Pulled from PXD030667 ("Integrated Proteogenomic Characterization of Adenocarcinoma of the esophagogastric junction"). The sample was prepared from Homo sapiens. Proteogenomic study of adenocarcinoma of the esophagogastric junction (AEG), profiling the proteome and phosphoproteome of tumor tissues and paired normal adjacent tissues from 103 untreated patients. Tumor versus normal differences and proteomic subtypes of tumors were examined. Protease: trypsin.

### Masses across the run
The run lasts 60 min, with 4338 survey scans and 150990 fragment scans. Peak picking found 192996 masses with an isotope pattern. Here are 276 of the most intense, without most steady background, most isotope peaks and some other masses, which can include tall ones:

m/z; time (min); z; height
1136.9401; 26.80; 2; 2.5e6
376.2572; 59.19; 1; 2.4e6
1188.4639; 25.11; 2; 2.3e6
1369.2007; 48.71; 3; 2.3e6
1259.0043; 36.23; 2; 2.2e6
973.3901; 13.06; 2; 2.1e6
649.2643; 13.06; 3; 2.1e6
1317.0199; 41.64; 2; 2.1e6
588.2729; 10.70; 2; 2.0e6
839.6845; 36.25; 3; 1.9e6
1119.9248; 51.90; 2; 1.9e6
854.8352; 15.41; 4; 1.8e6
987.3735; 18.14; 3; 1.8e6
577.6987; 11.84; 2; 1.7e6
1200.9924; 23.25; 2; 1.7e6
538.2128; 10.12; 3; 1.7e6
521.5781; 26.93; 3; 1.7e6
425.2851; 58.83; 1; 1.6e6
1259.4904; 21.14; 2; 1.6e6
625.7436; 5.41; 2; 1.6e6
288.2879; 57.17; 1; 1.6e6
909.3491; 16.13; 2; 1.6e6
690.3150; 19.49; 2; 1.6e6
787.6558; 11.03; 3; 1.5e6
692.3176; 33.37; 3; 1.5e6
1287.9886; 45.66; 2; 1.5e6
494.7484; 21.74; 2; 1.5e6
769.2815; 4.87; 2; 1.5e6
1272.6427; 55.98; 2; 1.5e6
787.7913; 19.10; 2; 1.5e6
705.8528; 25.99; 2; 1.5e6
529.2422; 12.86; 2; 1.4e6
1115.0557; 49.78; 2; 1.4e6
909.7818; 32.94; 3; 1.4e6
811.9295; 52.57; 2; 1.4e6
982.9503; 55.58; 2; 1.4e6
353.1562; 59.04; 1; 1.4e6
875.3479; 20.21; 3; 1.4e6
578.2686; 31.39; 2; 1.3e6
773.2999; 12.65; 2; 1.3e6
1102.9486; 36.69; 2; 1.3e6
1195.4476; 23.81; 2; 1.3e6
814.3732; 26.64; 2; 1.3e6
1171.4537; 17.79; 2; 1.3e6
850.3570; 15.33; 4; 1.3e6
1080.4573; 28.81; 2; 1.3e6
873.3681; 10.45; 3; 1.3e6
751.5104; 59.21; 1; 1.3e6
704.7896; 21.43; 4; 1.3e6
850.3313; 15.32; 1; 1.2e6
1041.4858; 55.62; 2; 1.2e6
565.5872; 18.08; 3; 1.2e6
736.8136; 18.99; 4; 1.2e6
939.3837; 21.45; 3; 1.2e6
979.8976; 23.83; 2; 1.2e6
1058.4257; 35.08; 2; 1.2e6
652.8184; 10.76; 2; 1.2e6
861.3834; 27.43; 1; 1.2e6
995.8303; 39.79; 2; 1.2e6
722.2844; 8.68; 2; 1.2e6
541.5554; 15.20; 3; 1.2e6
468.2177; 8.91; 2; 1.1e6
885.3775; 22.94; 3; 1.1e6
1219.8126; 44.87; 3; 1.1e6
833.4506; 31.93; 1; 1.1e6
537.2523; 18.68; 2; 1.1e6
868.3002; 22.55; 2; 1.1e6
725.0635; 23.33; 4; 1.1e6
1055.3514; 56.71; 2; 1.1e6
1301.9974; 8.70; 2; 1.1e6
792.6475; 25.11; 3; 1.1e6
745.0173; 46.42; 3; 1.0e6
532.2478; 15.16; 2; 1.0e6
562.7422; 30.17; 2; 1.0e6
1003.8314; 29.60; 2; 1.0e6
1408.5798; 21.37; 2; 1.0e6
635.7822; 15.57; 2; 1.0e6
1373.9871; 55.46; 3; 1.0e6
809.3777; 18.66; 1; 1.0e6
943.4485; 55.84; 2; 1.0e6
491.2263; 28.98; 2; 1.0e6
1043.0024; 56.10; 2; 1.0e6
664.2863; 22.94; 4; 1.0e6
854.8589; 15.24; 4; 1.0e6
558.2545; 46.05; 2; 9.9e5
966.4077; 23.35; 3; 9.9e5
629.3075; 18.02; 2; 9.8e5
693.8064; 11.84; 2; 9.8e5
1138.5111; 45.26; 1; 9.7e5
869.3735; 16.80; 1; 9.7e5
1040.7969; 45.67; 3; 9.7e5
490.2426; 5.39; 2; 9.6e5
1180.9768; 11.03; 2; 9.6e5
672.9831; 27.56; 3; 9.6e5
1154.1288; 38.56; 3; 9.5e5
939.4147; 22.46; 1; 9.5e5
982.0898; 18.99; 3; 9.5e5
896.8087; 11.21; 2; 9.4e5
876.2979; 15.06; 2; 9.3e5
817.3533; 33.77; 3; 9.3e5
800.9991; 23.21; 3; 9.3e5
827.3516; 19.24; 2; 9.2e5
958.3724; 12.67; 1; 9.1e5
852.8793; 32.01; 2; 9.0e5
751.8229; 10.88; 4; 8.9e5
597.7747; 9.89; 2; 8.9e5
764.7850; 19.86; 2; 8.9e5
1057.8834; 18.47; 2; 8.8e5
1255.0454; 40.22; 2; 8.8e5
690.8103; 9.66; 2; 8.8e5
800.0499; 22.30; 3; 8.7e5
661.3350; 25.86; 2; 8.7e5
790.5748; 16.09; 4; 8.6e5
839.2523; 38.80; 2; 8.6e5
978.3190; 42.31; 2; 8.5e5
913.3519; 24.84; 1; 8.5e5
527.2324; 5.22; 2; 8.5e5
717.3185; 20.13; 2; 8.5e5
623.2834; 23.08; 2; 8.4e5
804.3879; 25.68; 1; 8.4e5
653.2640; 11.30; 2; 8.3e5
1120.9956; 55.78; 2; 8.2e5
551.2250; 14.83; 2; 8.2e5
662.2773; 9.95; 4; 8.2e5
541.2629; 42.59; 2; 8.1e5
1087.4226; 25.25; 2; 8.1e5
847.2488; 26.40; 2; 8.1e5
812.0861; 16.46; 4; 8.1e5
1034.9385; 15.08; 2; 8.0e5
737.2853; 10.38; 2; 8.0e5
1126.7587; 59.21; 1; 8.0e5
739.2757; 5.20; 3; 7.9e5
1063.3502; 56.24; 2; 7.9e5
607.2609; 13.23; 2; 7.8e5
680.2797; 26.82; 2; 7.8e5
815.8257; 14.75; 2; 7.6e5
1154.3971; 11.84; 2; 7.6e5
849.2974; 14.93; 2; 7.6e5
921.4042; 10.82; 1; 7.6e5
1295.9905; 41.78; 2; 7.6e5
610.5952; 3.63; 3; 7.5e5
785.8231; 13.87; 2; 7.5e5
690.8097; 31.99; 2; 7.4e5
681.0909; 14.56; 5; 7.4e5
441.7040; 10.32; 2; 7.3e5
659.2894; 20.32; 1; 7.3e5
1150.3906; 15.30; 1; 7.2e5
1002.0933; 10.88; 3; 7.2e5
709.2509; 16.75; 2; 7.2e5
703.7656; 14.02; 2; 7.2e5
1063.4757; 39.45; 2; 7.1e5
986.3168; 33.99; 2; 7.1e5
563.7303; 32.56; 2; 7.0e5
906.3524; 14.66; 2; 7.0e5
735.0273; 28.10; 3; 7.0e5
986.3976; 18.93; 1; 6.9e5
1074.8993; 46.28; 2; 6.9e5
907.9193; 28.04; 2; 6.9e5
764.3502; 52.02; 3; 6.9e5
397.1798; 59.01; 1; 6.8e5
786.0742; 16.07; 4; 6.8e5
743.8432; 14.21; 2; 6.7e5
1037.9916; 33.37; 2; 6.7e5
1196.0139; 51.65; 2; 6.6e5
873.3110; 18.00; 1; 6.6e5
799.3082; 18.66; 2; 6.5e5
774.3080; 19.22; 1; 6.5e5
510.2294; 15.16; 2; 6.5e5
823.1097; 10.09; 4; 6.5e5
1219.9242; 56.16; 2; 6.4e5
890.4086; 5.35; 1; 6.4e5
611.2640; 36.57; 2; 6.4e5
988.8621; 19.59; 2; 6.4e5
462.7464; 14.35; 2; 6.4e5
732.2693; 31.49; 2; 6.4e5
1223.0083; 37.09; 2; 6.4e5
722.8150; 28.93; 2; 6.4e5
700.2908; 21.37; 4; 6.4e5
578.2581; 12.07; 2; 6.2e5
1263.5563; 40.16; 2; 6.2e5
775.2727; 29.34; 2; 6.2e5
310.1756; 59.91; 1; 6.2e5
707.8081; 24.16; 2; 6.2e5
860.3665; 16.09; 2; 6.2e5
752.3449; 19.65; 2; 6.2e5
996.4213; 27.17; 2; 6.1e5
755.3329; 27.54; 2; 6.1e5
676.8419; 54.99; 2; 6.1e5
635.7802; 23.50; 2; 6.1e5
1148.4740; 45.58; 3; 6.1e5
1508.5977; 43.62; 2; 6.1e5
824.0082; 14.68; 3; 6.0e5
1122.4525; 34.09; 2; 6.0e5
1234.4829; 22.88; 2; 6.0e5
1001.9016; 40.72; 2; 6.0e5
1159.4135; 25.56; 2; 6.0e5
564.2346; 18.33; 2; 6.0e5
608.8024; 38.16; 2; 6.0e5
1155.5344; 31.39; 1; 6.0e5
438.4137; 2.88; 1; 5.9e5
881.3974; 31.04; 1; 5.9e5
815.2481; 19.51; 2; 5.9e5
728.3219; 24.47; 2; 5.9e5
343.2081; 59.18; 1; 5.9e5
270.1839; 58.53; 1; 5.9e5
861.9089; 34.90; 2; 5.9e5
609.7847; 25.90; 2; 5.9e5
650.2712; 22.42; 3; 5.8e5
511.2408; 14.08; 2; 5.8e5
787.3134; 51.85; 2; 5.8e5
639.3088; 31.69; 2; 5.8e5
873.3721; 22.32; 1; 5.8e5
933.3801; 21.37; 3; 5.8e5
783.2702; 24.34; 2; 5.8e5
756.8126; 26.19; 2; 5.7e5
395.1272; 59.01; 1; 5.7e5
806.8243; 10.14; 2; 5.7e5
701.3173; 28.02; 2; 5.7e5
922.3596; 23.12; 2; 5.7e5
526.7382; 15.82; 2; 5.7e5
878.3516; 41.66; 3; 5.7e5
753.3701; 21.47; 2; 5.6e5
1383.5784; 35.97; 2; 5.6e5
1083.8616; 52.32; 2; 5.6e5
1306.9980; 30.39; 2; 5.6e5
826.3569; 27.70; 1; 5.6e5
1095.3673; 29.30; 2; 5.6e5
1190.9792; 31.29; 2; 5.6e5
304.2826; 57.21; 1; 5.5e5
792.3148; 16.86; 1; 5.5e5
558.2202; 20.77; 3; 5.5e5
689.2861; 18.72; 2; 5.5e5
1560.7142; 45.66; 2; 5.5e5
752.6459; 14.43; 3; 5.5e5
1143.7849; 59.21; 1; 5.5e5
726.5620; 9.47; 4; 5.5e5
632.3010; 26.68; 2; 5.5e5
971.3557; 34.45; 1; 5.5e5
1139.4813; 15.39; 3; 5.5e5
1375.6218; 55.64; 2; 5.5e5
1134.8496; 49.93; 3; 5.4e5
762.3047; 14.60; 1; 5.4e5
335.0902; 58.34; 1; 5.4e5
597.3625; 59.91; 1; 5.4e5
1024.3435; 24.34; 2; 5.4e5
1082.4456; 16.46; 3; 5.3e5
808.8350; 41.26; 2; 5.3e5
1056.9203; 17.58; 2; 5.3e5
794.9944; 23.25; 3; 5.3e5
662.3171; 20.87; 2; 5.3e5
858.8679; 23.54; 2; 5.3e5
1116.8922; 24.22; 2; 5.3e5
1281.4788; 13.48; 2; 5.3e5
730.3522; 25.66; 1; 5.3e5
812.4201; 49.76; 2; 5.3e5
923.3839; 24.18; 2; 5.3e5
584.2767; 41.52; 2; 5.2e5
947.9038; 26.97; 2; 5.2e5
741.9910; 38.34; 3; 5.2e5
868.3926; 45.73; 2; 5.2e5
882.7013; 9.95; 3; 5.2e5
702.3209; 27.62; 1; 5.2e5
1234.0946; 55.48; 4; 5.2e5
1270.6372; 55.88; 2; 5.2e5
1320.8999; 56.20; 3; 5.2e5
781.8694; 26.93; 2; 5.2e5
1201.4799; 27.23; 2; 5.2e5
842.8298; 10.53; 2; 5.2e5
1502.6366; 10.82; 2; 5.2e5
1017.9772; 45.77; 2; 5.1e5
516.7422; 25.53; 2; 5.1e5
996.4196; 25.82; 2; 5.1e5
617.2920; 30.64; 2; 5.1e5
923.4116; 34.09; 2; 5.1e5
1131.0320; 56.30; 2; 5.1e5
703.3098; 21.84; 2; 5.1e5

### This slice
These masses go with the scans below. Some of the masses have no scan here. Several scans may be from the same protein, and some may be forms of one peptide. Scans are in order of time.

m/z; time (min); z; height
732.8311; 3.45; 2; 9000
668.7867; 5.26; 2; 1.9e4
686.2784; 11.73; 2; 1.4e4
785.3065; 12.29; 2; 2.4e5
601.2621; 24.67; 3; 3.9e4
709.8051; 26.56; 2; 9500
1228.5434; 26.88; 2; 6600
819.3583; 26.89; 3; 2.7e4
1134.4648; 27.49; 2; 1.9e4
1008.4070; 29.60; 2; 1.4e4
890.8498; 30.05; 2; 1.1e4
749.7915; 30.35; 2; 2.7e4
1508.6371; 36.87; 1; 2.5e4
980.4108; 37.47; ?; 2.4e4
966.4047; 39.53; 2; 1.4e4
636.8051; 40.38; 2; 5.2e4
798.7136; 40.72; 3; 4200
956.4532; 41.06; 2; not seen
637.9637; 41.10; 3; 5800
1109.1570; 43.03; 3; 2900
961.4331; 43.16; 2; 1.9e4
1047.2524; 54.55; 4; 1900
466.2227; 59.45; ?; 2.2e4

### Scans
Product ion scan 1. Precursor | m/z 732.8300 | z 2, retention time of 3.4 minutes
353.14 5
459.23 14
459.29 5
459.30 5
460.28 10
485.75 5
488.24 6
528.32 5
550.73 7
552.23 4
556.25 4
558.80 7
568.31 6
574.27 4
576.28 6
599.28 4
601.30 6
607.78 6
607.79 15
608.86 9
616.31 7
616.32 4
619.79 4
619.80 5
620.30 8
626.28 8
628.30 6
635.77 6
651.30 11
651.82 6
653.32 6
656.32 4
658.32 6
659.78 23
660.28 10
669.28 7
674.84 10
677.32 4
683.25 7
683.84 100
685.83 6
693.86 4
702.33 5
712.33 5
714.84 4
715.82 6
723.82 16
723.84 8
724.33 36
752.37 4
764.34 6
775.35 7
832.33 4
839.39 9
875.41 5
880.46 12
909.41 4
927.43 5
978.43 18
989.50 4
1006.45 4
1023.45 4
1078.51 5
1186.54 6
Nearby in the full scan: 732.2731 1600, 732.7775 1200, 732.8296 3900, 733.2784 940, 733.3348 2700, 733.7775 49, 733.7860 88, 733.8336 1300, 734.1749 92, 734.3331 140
Rank 1: YSHVSQHS(ph)PSKK [0.95]
Source protein: Protein RRP5 homolog (PDCD11, Q14690)
Labelled peaks:
459.29 y4
626.28 y5
978.43 y8
607.78 y10^2
651.30 y11^2
574.27 b5
702.33 b6
839.39 b7
552.23 b9^2
659.78 b11^2
528.32 y5-H3PO4
880.46 y8-H3PO4
558.80 y10-H3PO4^2
599.28 y10-NH3^2
556.25 b5-H2O
683.84 parent-H3PO4^2
723.82 parent-H2O^2
724.33 parent-NH3^2

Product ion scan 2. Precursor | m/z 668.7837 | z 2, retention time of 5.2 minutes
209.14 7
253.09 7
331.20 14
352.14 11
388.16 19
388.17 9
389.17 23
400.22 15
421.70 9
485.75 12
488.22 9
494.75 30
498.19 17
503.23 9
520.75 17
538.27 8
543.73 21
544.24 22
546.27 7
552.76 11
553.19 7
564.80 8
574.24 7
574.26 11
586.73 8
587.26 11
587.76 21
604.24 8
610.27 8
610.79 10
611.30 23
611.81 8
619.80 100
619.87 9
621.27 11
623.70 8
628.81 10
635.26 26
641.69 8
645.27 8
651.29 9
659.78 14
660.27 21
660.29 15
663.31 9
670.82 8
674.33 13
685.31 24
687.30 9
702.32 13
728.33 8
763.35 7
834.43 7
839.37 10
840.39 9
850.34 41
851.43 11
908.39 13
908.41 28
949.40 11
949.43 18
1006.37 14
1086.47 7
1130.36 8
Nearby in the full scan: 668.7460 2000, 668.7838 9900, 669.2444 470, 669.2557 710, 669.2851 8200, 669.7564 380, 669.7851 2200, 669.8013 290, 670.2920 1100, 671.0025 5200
Relative to scan 1, the neutral mass is about 128.09 Da lighter. Recurring here: scan 1's b5 and b6. Moved by the same mass, divided by the ion's charge: that scan's y4 to 331.20 (y3 here), y5 to 498.19 (y4 here), y8 to 850.34 (y7 here), y10^2 to 543.73 (y9^2 here), y11^2 to 587.26 (y10^2 here).
Rank 1: YSHVSQHS(ph)PSK [0.99]
Source protein: Protein RRP5 homolog (PDCD11, Q14690)
Labelled peaks:
331.20 y3
498.19 y4
635.26 y5
850.34 y7
949.43 y8
1086.47 y9
543.73 y9^2
587.26 y10^2
388.16 b3
574.26 b5
702.32 b6
839.37 b7
1006.37 b8
400.22 y4-H3PO4
851.43 y8-H3PO4
494.75 y9-H3PO4^2
538.27 y10-H3PO4^2
908.39 b8-H3PO4
503.23 b9-H3PO4^2
586.73 b10-H2O^2
546.27 a5
619.80 parent-H3PO4^2
659.78 parent-H2O^2
660.27 parent-NH3^2
544.24 y9^2 M+1

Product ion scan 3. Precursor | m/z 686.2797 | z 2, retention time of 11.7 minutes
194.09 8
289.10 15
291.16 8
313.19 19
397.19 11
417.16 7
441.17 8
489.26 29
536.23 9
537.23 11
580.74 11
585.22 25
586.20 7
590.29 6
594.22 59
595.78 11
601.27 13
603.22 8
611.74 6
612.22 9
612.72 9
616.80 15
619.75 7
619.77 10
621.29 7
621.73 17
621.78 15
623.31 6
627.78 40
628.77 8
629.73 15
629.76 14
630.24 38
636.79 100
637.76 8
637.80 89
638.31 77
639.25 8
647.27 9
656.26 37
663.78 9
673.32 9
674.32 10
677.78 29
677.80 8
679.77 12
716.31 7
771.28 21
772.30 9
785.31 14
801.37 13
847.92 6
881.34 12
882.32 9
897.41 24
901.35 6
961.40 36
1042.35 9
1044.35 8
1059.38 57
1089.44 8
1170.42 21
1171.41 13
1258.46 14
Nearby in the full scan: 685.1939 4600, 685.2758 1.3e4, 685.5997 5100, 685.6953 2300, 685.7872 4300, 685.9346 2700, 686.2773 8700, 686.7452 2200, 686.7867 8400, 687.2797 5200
Rank 1: IAQC(cam)QDS(ph)PTSGK [0.98]
Source protein: Mucolipin-1 (MCOLN1, Q9GZU1)
Labelled peaks:
291.16 y3
489.26 y5
656.26 y6
771.28 y7
1059.38 y9
594.22 y10^2
1258.46 y11
629.73 y11^2
313.19 b3
601.27 b5
716.31 b6
673.32 y7-H3PO4
801.37 y8-H3PO4
881.34 y8-H2O
882.32 y8-NH3
441.17 y8-H2O^2
961.40 y9-H3PO4
1042.35 y9-NH3
1089.44 y10-H3PO4
1170.42 y10-NH3
585.22 y10-H2O^2
677.78 parent-NH3^2
417.16 internal QC(cam)Q

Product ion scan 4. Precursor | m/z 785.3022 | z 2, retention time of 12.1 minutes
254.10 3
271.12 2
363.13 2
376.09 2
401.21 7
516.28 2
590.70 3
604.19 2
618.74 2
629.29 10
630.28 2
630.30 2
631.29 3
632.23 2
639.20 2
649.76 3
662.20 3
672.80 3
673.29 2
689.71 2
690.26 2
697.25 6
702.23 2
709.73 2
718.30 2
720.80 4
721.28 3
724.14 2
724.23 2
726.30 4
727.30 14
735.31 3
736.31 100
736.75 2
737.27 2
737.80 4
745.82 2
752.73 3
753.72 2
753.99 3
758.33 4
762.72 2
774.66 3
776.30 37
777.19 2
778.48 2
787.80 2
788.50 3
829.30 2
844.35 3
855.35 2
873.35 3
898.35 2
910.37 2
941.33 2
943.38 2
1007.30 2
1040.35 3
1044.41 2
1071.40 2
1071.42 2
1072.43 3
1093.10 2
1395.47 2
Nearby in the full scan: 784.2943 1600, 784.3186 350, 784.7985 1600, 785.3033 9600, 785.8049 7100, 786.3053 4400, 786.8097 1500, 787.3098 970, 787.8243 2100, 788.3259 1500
Rank 1: EREVDEDS(ph)EPER [0.99]
Source protein: Ubiquitin carboxyl-terminal hydrolase 39 (USP39, Q53GS9)
Labelled peaks:
401.21 y3
697.25 y5
941.33 y7
720.80 y11^2
629.29 b5
758.33 b6
873.35 b7
1040.35 b8
1395.47 b11
855.35 b7-H2O
1071.42 b9-H3PO4
736.31 parent-H3PO4^2
776.30 parent-H2O^2

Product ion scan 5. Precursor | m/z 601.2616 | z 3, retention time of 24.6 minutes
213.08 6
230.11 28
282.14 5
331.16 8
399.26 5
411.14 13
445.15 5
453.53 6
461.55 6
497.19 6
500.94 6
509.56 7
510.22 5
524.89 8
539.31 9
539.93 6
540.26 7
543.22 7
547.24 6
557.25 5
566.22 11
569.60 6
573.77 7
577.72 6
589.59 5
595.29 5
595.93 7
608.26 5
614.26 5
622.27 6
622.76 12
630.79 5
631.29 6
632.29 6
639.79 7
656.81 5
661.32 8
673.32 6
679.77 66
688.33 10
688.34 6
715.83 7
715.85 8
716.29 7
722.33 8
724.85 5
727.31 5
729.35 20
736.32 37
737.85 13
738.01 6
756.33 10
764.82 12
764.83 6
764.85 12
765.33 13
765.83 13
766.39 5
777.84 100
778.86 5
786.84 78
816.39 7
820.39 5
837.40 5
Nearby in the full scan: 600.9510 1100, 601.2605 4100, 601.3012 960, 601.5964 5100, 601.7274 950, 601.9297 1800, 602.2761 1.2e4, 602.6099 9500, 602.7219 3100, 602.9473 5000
Rank 1: S(ph)RSHTSEGAHLDITPN [0.40] / SRS(ph)HTSEGAHLDITPN [0.20] / something unlisted [0.40]
The site of the modification is ambiguous.
Source protein: Protein NDRG1 (NDRG1, Q92597), if the peptide is right
Labelled peaks for the first candidate:
230.11 y2
331.16 y3
411.14 b3
497.19 b9^2
622.27 b11^2
679.77 b12^2
736.32 b13^2
786.84 b14^2
213.08 y2-NH3
630.79 b12-H3PO4^2
727.31 b13-H2O^2
737.85 b14-H3PO4^2
777.84 b14-H2O^2

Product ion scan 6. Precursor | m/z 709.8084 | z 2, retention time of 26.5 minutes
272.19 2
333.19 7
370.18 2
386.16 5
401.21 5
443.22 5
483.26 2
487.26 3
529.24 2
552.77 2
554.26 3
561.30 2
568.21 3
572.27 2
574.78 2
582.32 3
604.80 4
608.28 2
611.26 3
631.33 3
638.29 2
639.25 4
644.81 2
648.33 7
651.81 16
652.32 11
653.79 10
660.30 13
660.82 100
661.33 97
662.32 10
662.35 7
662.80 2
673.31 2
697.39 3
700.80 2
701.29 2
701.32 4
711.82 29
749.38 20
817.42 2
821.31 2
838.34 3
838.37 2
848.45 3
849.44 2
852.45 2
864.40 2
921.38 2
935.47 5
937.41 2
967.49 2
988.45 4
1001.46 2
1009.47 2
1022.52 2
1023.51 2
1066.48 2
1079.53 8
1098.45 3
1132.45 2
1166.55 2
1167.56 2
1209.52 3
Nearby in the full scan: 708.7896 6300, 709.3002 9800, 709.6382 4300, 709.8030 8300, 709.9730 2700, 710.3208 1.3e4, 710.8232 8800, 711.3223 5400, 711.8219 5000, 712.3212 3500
Rank 1: TAS(ph)GSSVTSLDGTR [0.65] / T(ph)ASGSSVTSLDGTR [0.35]
The site of the modification is ambiguous.
Source protein: Protein NDRG1 (NDRG1, Q92597)
Labelled peaks for the first candidate:
333.19 y3
561.30 y5
648.33 y6
749.38 y7
848.45 y8
935.47 y9
1022.52 y10
1079.53 y11
574.78 y12-H3PO4^2
386.16 b5-H3PO4
572.27 b7-H3PO4
673.31 b8-H3PO4
988.45 b11-H3PO4
660.82 parent-H3PO4^2
700.80 parent-H2O^2
701.29 parent-NH3^2

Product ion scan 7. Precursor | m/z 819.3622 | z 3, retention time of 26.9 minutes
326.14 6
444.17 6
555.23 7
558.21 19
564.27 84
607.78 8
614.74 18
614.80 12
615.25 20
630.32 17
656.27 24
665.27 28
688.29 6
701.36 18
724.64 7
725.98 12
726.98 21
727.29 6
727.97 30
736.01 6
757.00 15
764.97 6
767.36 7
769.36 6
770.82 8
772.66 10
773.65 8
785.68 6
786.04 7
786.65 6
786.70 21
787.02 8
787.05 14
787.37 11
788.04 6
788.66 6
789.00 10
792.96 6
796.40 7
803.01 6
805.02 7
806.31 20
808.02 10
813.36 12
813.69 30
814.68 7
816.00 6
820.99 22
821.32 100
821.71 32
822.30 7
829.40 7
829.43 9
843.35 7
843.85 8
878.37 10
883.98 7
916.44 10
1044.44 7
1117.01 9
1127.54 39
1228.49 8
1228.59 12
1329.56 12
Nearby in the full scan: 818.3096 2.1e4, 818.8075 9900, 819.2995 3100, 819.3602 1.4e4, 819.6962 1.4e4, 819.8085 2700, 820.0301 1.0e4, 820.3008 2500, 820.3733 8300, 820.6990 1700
Rank 1: SHTS(ph)EGAHLDITPNSGAAGNSAGPK [0.55] / S(ph)HTSEGAHLDITPNSGAAGNSAGPK [0.35] / something unlisted [0.10]
The site of the modification is ambiguous.
Source protein: Protein NDRG1 (NDRG1, Q92597)
Labelled peaks for the first candidate:
630.32 y7
701.36 y8
829.43 y10
916.44 y11
1127.54 y13
564.27 y13^2
1228.59 y14
614.80 y14^2
326.14 b3
558.21 b10^2
1228.49 b11
614.74 b11^2
1329.56 b12
665.27 b12^2
770.82 b14^2
878.37 b17^2
656.27 b12-H2O^2
786.70 parent-H3PO4^3
813.36 parent-H2O^3
813.69 parent-NH3^3

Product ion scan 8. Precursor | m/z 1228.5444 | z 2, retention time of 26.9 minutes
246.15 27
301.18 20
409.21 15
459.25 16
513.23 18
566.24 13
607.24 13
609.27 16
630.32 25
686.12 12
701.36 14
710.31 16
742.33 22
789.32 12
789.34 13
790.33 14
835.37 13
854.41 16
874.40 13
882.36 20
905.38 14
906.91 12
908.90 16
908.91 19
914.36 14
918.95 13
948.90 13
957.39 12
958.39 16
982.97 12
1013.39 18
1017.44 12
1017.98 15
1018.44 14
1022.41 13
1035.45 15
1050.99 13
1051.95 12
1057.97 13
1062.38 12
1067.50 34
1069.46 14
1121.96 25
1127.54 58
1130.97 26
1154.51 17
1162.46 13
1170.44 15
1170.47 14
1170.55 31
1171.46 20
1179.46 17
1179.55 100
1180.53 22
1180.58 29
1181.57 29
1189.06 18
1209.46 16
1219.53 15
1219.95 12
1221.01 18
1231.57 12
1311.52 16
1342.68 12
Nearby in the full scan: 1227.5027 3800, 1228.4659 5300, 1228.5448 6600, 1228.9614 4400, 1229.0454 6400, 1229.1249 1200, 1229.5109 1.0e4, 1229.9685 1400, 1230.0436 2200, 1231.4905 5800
Rank 1: S(ph)HTSEGAHLDITPNSGAAGNSAGPK [0.50] / SHTSEGAHLDIT(ph)PNSGAAGNSAGPK [0.30] / SHTS(ph)EGAHLDITPNSGAAGNSAGPK [0.05] / something unlisted [0.15]
The site of the modification is ambiguous.
Source protein: Protein NDRG1 (NDRG1, Q92597)
Labelled peaks for the first candidate:
301.18 y3
459.25 y5
630.32 y7
701.36 y8
1127.54 y13
1067.50 y23-H2O^2
789.32 b8-H3PO4
1017.44 b10-H3PO4
1231.57 b12-H3PO4
1311.52 b12-H2O
905.38 b18-NH3^2
1069.46 b22-H2O^2
1057.97 b23-H3PO4^2
1179.55 parent-H3PO4^2
1219.53 parent-H2O^2
1018.44 b10-H3PO4 M+1

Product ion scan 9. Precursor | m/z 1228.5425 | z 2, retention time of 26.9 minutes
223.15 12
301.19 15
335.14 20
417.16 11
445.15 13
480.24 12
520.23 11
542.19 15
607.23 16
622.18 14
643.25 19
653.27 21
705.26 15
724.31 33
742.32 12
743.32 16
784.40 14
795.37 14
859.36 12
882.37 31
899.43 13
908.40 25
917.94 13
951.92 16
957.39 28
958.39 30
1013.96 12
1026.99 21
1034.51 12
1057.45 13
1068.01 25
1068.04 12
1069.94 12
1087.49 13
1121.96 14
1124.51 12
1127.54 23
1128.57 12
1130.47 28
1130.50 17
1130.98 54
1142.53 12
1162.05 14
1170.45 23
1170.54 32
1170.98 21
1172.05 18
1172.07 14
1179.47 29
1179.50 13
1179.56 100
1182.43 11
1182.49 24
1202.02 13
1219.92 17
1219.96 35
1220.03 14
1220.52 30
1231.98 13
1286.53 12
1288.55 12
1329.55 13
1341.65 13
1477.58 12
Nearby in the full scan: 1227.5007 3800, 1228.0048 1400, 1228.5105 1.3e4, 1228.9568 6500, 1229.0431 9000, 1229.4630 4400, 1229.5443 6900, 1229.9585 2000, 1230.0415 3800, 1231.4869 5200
Rank 1: S(ph)HTSEGAHLDITPNSGAAGNSAGPK [0.60] / something unlisted [0.40]
Source protein: Protein NDRG1 (NDRG1, Q92597), if the peptide is right
Labelled peaks:
301.19 y3
1127.54 y13
1341.65 y15
917.94 y20^2
622.18 b5
1329.55 b12
899.43 y11-NH3
1068.01 y23-NH3^2
1130.50 b11-H3PO4
1069.94 b22-NH3^2
1179.56 parent-H3PO4^2
1220.03 parent-NH3^2
1220.52 parent-NH3^2 M+1

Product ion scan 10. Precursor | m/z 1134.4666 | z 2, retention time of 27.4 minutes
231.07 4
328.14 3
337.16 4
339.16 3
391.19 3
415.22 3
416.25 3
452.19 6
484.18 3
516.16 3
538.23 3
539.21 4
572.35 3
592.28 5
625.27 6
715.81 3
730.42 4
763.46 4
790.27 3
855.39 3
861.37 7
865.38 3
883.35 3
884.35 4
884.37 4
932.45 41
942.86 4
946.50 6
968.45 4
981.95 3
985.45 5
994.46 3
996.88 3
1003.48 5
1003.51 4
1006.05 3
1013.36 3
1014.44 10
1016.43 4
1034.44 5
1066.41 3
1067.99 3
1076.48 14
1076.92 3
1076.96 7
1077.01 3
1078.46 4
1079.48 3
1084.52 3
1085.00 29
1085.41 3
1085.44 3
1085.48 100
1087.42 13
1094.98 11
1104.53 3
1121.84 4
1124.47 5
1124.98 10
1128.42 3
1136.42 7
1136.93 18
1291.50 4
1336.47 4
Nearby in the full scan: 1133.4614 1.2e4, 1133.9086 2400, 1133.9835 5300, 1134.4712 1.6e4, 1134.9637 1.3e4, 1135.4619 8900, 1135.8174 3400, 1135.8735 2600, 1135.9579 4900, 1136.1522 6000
Rank 1: AAGAGGSGSES(ph)DHTAPSGVGSSWR [0.35] / AAGAGGSGS(ph)ESDHTAPSGVGSSWR [0.10] / AAGAGGS(ph)GSESDHTAPSGVGSSWR [0.10] / something unlisted [0.45]
The site of the modification is ambiguous.
Source protein: Segment polarity protein dishevelled homolog DVL-1 (DVL1, O14640), if the peptide is right
Labelled peaks for the first candidate:
592.28 y5
932.45 y9
1003.51 y10
1104.53 y11
1336.47 b15
1014.44 y22-H3PO4^2
1066.41 b13-H3PO4
1085.48 parent-H3PO4^2

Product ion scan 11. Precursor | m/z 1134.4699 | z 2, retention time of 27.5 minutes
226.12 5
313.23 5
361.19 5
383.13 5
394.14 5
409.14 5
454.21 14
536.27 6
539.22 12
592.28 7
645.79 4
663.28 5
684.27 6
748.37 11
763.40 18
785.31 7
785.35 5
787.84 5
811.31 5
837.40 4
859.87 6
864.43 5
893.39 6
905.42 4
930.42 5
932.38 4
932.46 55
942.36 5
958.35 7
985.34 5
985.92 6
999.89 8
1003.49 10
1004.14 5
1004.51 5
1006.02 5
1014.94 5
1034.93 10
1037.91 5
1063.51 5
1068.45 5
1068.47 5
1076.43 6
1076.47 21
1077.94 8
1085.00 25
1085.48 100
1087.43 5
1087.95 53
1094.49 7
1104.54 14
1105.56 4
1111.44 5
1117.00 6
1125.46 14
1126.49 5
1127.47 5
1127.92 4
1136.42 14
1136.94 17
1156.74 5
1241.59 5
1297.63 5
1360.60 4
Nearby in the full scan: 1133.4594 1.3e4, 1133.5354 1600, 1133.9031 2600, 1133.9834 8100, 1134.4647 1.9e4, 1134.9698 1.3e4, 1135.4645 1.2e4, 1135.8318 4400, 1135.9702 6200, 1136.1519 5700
Rank 1: AAGAGGS(ph)GSESDHTAPSGVGSSWR [0.40] / AAGAGGSGSES(ph)DHTAPSGVGSSWR [0.35] / AAGAGGSGS(ph)ESDHTAPSGVGSSWR [0.15]
The site of the modification is ambiguous.
Source protein: Segment polarity protein dishevelled homolog DVL-1 (DVL1, O14640)
Labelled peaks for the first candidate:
361.19 y2
592.28 y5
748.37 y7
932.46 y9
1003.49 y10
1104.54 y11
1241.59 y12
942.36 y18^2
1034.93 y21^2
893.39 y18-H3PO4^2
985.92 y21-H3PO4^2
454.21 b7-H3PO4
1085.48 parent-H3PO4^2
1125.46 parent-H2O^2

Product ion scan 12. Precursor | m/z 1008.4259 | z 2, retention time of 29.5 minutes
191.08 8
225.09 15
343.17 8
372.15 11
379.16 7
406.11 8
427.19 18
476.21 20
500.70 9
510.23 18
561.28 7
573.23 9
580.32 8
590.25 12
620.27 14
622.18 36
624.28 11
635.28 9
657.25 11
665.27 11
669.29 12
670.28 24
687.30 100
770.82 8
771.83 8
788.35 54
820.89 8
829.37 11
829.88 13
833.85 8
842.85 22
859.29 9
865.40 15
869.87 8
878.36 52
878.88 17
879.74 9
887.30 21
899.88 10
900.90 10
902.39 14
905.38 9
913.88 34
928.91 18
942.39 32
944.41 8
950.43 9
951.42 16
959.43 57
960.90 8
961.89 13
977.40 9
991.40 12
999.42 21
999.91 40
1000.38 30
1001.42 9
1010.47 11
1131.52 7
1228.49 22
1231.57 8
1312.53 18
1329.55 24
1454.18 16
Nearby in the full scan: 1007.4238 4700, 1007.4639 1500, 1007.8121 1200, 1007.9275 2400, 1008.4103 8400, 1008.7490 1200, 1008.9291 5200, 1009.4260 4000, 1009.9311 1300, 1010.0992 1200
Rank 1: SHT(ph)SEGAHLDITPNSGAAGN [0.80] / SHTS(ph)EGAHLDITPNSGAAGN [0.10]
The site of the modification is ambiguous.
Source protein: Protein NDRG1 (NDRG1, Q92597)
Labelled peaks for the first candidate:
476.21 y6
590.25 y7
687.30 y8
788.35 y9
225.09 b2
406.11 b3
622.18 b5
887.30 b8
1000.38 b9
1228.49 b11
1329.55 b12
665.27 b12^2
770.82 b14^2
842.85 b16^2
878.36 b17^2
913.88 b18^2
942.39 b19^2
372.15 y5-NH3
669.29 y8-H2O
670.28 y8-NH3
902.39 b9-H3PO4
1231.57 b12-H3PO4
833.85 b16-H2O^2
829.37 b17-H3PO4^2
905.38 b18-NH3^2
959.43 parent-H3PO4^2
999.42 parent-H2O^2
999.91 parent-NH3^2
427.19 internal PNSGA
829.88 b17-H3PO4^2 M+1

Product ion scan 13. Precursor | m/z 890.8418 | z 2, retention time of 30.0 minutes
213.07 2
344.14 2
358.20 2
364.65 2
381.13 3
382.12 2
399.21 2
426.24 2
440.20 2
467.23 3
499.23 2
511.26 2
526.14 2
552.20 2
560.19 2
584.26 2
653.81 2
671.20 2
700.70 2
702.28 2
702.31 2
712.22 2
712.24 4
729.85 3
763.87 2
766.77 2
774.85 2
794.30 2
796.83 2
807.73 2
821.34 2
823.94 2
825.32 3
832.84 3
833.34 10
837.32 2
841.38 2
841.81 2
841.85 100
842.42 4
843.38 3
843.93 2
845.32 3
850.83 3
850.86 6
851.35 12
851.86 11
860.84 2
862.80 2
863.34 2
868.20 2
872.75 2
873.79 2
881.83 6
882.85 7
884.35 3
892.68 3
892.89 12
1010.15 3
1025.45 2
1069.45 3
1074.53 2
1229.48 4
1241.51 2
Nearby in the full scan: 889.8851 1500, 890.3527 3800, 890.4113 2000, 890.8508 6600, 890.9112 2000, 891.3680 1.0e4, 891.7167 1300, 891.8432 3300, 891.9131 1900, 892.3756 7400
Rank 1: RGS(ph)GSAC(cam)SLLC(cam)C(cam)C(cam)GR [0.30] / RGSGSAC(cam)S(ph)LLC(cam)C(cam)C(cam)GR [0.30] / RGSGS(ph)AC(cam)SLLC(cam)C(cam)C(cam)GR [0.25]
The site of the modification is ambiguous.
Source protein: Mucolipin-1 (MCOLN1, Q9GZU1)
Labelled peaks for the first candidate:
552.20 y4
712.24 y5
825.32 y6
381.13 b3
1069.45 b10
1229.48 b11
766.77 b13-NH3^2
841.85 parent-H3PO4^2
881.83 parent-H2O^2

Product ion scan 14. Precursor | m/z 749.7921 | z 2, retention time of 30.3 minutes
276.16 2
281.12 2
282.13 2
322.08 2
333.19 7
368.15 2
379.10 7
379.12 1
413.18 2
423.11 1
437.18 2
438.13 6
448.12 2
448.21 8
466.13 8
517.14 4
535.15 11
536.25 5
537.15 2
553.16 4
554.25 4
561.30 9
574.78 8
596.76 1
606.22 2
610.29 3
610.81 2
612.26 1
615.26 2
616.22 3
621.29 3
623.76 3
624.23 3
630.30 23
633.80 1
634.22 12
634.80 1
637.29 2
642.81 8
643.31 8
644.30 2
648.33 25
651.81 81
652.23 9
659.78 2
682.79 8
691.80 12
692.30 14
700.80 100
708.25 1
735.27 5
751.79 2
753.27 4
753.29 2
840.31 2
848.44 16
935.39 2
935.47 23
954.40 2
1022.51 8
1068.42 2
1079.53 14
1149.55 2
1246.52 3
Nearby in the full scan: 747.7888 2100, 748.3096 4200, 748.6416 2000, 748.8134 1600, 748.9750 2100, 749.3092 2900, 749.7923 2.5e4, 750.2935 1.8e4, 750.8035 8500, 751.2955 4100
Rank 1: T(ph)AS(ph)GSSVTSLDGTR [0.99]
Source protein: Protein NDRG1 (NDRG1, Q92597)
Labelled peaks:
276.16 y2
333.19 y3
448.21 y4
561.30 y5
648.33 y6
848.44 y8
935.47 y9
1022.51 y10
1079.53 y11
1246.52 y12
623.76 y12^2
574.78 y12-H3PO4^2
615.26 y12-NH3^2
610.29 y13-H3PO4^2
322.08 b3-H3PO4
379.10 b4-H3PO4
466.13 b5-H3PO4
553.16 b6-H3PO4
652.23 b7-H3PO4
753.27 b8-H3PO4
840.31 b9-H3PO4
1068.42 b11-H3PO4
700.80 parent-H3PO4^2

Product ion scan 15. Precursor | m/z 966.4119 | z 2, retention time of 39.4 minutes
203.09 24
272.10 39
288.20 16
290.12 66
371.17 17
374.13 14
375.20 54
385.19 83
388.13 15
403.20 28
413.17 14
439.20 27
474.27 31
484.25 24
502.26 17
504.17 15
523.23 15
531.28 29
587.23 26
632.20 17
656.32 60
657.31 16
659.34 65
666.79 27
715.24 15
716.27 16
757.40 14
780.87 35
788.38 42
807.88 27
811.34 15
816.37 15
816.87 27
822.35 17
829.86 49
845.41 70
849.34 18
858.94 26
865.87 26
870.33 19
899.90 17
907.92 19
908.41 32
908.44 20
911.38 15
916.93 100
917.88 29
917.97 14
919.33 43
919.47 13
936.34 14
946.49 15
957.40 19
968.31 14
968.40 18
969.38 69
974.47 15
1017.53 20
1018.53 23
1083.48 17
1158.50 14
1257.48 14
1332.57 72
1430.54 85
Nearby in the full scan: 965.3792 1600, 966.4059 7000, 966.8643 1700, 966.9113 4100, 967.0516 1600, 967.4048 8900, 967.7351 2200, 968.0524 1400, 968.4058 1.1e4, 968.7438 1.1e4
Rank 1: AMSLVSSDS(ph)EGEQNELR [0.65] / AMSLVSS(ph)DSEGEQNELR [0.25] / AMSLVS(ph)SDSEGEQNELR [0.10]
The site of the modification is ambiguous.
Source protein: Inositol 1,4,5-trisphosphate-gated calcium channel ITPR1 (ITPR1, Q14643)
Labelled peaks for the first candidate:
288.20 y2
531.28 y4
659.34 y5
788.38 y6
845.41 y7
974.47 y8
1430.54 y12
203.09 b2
290.12 b3
403.20 b4
502.26 b5
1158.50 y10-H3PO4
1332.57 y12-H3PO4
666.79 y12-H3PO4^2
816.37 y15-H3PO4^2
272.10 b3-H2O
385.19 b4-H2O
484.25 b5-H2O
375.20 a4
474.27 a5
957.40 parent-H2O^2
816.87 y15-H3PO4^2 M+1

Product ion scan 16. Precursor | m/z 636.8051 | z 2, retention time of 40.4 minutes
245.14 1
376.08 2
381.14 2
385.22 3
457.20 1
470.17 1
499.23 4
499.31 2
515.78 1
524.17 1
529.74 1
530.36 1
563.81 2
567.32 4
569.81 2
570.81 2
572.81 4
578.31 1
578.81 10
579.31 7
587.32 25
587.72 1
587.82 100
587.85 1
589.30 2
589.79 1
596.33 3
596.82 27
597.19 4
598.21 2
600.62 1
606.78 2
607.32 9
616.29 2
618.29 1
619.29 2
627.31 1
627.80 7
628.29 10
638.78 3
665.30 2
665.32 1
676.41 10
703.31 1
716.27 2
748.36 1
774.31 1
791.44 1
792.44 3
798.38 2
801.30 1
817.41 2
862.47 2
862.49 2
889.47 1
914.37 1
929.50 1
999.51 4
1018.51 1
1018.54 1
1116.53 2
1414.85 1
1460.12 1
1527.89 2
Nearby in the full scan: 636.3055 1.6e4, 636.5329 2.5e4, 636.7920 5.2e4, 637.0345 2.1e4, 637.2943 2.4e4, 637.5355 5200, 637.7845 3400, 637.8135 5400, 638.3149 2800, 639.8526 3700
Rank 1: RS(ph)SADFGLLAR [0.55] / RSS(ph)ADFGLLAR [0.45]
The site of the modification is ambiguous.
Source protein: Exocyst complex component 3-like protein 2 (EXOC3L2, Q2M3D2)
Labelled peaks for the first candidate:
676.41 y6
791.44 y7
862.47 y8
597.19 b5
801.30 b7
914.37 b8
1018.54 y10-H3PO4
499.23 b5-H3PO4
703.31 b7-H3PO4
587.82 parent-H3PO4^2
627.80 parent-H2O^2
628.29 parent-NH3^2

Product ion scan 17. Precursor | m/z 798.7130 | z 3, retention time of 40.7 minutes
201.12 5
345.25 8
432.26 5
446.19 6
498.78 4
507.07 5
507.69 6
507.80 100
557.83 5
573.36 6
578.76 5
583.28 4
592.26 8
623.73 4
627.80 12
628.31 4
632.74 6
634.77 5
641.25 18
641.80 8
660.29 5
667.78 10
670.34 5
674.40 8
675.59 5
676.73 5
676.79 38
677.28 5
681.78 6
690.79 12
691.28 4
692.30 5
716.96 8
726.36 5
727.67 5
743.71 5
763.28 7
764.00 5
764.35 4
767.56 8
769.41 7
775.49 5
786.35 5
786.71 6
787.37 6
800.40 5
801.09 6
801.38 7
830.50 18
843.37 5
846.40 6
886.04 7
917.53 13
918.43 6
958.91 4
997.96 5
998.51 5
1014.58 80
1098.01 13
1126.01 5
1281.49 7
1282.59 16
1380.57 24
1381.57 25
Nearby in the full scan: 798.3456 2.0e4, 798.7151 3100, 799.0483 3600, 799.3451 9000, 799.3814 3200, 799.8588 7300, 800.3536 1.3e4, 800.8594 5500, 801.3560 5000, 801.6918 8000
Rank 1: VTTVASHTS(ph)DSDVPSGVTEVVVK [0.25] / VTT(ph)VASHTSDSDVPSGVTEVVVK [0.20] / VTTVAS(ph)HTSDSDVPSGVTEVVVK [0.15] / VTTVASHTSDS(ph)DVPSGVTEVVVK [0.15] / something unlisted [0.25]
The site of the modification is ambiguous.
Source protein: Clusterin (CLU, P10909), if the peptide is right
Labelled peaks for the first candidate:
345.25 y3
573.36 y5
674.40 y6
830.50 y8
917.53 y9
1014.58 y10
507.80 y10^2
918.43 y17^2
201.12 b2
1281.49 b12
641.25 b12^2
1380.57 b13
690.79 b13^2
498.78 y10-H2O^2
592.26 b12-H3PO4^2
1282.59 b13-H3PO4
641.80 b13-H3PO4^2
681.78 b13-H2O^2
1381.57 b13 M+1

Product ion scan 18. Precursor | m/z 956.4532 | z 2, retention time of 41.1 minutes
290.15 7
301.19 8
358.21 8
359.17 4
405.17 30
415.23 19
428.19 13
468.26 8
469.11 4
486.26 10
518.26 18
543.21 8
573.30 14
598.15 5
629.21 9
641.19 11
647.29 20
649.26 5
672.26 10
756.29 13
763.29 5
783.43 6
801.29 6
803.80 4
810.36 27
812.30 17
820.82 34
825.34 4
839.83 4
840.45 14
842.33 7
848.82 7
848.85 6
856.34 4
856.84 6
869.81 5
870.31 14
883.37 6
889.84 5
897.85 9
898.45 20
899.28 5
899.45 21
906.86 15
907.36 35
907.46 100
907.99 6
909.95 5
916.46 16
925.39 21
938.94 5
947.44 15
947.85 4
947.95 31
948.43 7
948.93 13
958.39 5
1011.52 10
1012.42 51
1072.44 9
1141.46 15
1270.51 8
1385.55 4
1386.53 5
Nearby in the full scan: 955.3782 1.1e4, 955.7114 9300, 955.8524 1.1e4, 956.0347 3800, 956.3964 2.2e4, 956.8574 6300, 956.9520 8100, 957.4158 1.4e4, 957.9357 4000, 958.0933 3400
Rank 1: RES(ph)LTSFGNGPLSAGGPGK [0.90] / RESLT(ph)SFGNGPLSAGGPGK [0.05]
The site of the modification is ambiguous.
Source protein: Inositol 1,4,5-trisphosphate-gated calcium channel ITPR1 (ITPR1, Q14643)
Labelled peaks for the first candidate:
301.19 y3
358.21 y4
415.23 y5
486.26 y6
573.30 y7
783.43 y9
840.45 y10
1011.52 y12
958.39 b8
1072.44 b9
468.26 b4-H3PO4
649.26 b5-H2O
883.37 b7-H2O
907.46 parent-H3PO4^2
947.44 parent-H2O^2
947.95 parent-NH3^2

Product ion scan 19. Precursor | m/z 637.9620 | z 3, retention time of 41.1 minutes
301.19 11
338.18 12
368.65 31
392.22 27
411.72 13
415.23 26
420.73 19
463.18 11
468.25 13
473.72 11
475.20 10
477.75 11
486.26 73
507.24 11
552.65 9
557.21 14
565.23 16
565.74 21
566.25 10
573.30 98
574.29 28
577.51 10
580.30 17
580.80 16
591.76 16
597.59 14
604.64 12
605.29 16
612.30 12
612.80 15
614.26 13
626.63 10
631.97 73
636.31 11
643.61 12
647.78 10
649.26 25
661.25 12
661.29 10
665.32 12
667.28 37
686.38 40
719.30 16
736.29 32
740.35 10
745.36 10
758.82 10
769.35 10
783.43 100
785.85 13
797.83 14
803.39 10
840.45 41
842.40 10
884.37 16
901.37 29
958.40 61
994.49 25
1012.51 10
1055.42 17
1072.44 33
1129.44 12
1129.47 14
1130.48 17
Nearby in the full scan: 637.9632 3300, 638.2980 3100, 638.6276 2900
The same neutral mass as scan 18, at another charge and at about the same time. Recurring here: scan 18's b8, b9, y3, y5, y6, y7, y9 and y10.
Rank 1: RES(ph)LTSFGNGPLSAGGPGK [0.95]
Source protein: Inositol 1,4,5-trisphosphate-gated calcium channel ITPR1 (ITPR1, Q14643)
Labelled peaks:
301.19 y3
415.23 y5
486.26 y6
573.30 y7
686.38 y8
783.43 y9
392.22 y9^2
840.45 y10
420.73 y10^2
477.75 y11^2
667.28 b5
901.37 b7
958.40 b8
1072.44 b9
1129.47 b10
565.23 b10^2
411.72 y10-H2O^2
994.49 y12-NH3
665.32 y15-NH3^2
468.25 b4-H3PO4
649.26 b5-H2O
736.29 b6-H2O
368.65 b6-H2O^2
803.39 b7-H3PO4
884.37 b7-NH3
1055.42 b9-NH3
661.29 b12-H2O^2
769.35 b15-NH3^2
631.97 parent-H2O^3
565.74 b10^2 M+1
1130.48 b10 M+1

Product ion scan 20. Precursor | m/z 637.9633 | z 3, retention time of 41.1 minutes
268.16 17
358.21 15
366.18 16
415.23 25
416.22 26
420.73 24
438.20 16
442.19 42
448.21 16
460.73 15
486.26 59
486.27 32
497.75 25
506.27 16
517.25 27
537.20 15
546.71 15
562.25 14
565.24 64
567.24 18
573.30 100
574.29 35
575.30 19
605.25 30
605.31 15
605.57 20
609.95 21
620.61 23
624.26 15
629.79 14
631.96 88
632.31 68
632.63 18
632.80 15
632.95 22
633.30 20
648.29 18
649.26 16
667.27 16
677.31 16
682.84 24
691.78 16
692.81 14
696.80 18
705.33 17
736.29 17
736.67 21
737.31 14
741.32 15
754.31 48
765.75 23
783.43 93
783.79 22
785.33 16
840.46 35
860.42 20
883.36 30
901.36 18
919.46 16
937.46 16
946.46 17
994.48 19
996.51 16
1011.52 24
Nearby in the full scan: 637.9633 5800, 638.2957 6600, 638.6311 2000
Same precursor as scan 19 and at about the same time. Recurring here: that scan's b7, b10^2, y5, y6, y7, y9, y10 and y10^2.
Rank 1: RES(ph)LTSFGNGPLSAGGPGK [0.85] / RESLT(ph)SFGNGPLSAGGPGK [0.10]
The site of the modification is ambiguous.
Source protein: Inositol 1,4,5-trisphosphate-gated calcium channel ITPR1 (ITPR1, Q14643)
Labelled peaks for the first candidate:
358.21 y4
415.23 y5
486.26 y6
573.30 y7
783.43 y9
840.46 y10
420.73 y10^2
1011.52 y12
506.27 y12^2
667.27 b5
754.31 b6
901.36 b7
565.24 b10^2
937.46 y11-NH3
994.48 y12-NH3
497.75 y12-NH3^2
649.26 b5-H2O
736.29 b6-H2O
883.36 b7-H2O
442.19 b7-H2O^2
860.42 b8-H3PO4
605.25 b11-NH3^2
605.31 parent-H3PO4^3
631.96 parent-H2O^3
268.16 internal GPL

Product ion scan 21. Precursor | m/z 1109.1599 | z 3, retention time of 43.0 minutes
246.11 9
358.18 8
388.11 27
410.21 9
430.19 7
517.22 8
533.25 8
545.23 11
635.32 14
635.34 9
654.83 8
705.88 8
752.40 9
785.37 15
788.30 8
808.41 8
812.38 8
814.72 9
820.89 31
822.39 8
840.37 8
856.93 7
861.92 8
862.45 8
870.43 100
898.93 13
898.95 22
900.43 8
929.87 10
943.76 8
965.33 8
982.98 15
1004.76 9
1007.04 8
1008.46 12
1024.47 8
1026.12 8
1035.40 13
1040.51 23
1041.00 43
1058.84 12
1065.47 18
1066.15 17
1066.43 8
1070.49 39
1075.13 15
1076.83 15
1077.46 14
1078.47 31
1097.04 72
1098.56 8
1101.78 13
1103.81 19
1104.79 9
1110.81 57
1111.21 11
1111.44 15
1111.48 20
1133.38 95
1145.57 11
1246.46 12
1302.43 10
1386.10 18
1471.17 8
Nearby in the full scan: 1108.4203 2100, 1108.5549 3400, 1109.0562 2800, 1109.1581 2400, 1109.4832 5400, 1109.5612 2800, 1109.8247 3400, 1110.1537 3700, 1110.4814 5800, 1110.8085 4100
Rank 1: KYTELPHGAISEDQAVGPADIPC(cam)DSTGQTS(ph)T [0.35] / KYTELPHGAISEDQAVGPADIPC(cam)DSTGQT(ph)ST [0.25] / KYTELPHGAISEDQAVGPADIPC(cam)DSTGQTST(ph) [0.20] / KYTELPHGAISEDQAVGPADIPC(cam)DS(ph)TGQTST [0.05] / something unlisted [0.15]
The site of the modification is ambiguous.
Source protein: dCTP pyrophosphatase 1 (DCTPP1, Q9H773)
Labelled peaks for the first candidate:
388.11 y3
1133.38 y10
1246.46 y11
635.34 b5
785.37 b14^2
820.89 b15^2
870.43 b16^2
898.95 b17^2
982.98 b19^2
1040.51 b20^2
1097.04 b21^2
1145.57 b22^2
1035.40 y10-H3PO4
654.83 b12-H2O^2
812.38 b15-NH3^2
861.92 b16-NH3^2

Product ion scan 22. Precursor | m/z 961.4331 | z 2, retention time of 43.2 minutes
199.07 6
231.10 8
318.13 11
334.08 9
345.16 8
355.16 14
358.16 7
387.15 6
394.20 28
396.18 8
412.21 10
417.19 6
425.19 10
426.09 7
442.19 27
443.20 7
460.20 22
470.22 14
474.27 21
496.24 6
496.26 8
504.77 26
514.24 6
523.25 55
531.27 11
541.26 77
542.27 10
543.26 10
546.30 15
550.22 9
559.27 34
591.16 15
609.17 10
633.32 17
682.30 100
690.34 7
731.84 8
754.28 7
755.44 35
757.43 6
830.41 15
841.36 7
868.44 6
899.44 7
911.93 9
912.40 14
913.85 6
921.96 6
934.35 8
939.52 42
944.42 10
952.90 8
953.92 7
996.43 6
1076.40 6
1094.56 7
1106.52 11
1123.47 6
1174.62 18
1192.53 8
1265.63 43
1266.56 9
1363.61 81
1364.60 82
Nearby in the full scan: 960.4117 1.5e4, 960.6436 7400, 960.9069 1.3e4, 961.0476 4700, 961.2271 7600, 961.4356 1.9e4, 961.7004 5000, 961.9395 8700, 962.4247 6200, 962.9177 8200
Rank 1: AATESVPC(cam)S(ph)PSPLAGEIR [0.90]
Source protein: Uncharacterized protein C19orf47 (C19orf47, Q8N9M1)
Labelled peaks:
474.27 y4
755.44 y7
939.52 y9
1106.52 y10
1266.56 y11
1363.61 y12
682.30 y12^2
731.84 y13^2
460.20 b5
559.27 b6
504.77 y10-H3PO4^2
1265.63 y12-H3PO4
633.32 y12-H3PO4^2
355.16 b4-H2O
442.19 b5-H2O
541.26 b6-H2O
231.10 internal TE
318.13 internal TES
609.17 internal PC(cam)S(ph)PS
1364.60 y12 M+1

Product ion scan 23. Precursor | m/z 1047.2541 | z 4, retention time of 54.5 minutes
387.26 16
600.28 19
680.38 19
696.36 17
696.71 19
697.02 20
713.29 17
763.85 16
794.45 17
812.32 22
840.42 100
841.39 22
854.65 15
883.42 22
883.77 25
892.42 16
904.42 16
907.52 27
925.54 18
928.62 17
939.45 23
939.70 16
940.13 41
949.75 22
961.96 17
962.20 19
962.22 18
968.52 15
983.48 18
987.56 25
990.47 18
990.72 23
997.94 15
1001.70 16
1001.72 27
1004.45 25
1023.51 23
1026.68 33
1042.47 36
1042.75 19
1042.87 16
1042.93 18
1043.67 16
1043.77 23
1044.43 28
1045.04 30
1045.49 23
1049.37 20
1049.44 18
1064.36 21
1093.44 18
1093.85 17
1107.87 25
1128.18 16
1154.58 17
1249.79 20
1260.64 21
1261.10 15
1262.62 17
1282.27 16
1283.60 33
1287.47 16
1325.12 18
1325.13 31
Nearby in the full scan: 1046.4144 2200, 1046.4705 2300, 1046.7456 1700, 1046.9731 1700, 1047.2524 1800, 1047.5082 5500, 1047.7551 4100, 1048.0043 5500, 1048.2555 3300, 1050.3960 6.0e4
Rank 1: EVLPGALQVC(cam)SSEPAEPPGTPPASHSHLDAAPLPTVVY(ph)SK [0.45] / something unlisted [0.55]
Source protein: von Willebrand factor A domain-containing protein 5B2 (VWA5B2, Q8N398), if the peptide is right
Labelled peaks:
840.42 y24^3
883.42 y25^3
939.45 y27^3
1093.85 y31^3
1282.27 y37^3
961.96 y37^4
907.52 b9
1154.58 b11
1042.75 parent-H2O^4
962.20 y37^4 M+1

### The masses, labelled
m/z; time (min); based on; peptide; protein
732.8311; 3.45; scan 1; YSHVSQHS(ph)PSKK; PDCD11
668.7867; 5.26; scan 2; YSHVSQHS(ph)PSK; PDCD11
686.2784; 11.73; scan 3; IAQC(cam)QDS(ph)PTSGK; MCOLN1
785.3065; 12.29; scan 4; EREVDEDS(ph)EPER; USP39
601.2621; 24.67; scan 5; S(ph)RSHTSEGAHLDITPN (only a guess); NDRG1, if the peptide is right
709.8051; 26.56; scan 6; TAS(ph)GSSVTSLDGTR (site uncertain); NDRG1
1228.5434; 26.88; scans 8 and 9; S(ph)HTSEGAHLDITPNSGAAGNSAGPK (uncertain); NDRG1, if the peptide is right
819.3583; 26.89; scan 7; SHTS(ph)EGAHLDITPNSGAAGNSAGPK (site uncertain); NDRG1
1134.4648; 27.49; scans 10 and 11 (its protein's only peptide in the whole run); AAGAGGS(ph)GSESDHTAPSGVGSSWR (site uncertain); DVL1 (rests on one peptide)
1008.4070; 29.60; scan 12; SHT(ph)SEGAHLDITPNSGAAGN (site uncertain); NDRG1
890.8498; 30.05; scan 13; RGS(ph)GSAC(cam)SLLC(cam)C(cam)C(cam)GR (site uncertain); MCOLN1
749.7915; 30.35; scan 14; T(ph)AS(ph)GSSVTSLDGTR; NDRG1
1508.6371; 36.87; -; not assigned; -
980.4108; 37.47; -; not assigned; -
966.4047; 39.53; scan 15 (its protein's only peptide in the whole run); AMSLVSSDS(ph)EGEQNELR (site uncertain); ITPR1 (rests on one peptide)
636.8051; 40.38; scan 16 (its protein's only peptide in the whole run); RS(ph)SADFGLLAR (site uncertain); EXOC3L2 (rests on one peptide)
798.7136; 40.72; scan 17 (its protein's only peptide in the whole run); VTTVASHTS(ph)DSDVPSGVTEVVVK (only a guess); CLU, if the peptide is right (rests on one peptide)
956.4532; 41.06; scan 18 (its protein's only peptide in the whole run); RES(ph)LTSFGNGPLSAGGPGK (site uncertain); ITPR1 (rests on one peptide)
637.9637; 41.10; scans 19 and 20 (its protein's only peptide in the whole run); RES(ph)LTSFGNGPLSAGGPGK; ITPR1 (rests on one peptide)
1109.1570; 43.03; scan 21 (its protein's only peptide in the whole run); KYTELPHGAISEDQAVGPADIPC(cam)DSTGQTS(ph)T (site uncertain); DCTPP1 (rests on one peptide)
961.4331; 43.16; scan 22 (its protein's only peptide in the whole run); AATESVPC(cam)S(ph)PSPLAGEIR; C19orf47 (rests on one peptide)
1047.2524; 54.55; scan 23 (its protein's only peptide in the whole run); EVLPGALQVC(cam)SSEPAEPPGTPPASHSHLDAAPLPTVVY(ph)SK (only a guess); VWA5B2, if the peptide is right (rests on one peptide)
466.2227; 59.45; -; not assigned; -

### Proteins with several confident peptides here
- Scans 1 and 2: 2 peptides of Protein RRP5 homolog (PDCD11, Q14690). These scans cover residues 1353-1364 of its 1871 residues.
- Scans 3 and 13: 2 peptides of Mucolipin-1 (MCOLN1, Q9GZU1). These scans cover residues 541-552 and 555-569 of its 580 residues.
- Scans 6, 7, 8, 12 and 14: 3 peptides of Protein NDRG1 (NDRG1, Q92597). These scans cover residues 328-341 and 364-388 of its 394 residues. Scans 5 and 9 may belong here too.
- Scans 15, 18, 19 and 20: 2 peptides of Inositol 1,4,5-trisphosphate-gated calcium channel ITPR1 (ITPR1, Q14643). These scans cover residues 1762-1780 and 2688-2704 of its 2758 residues.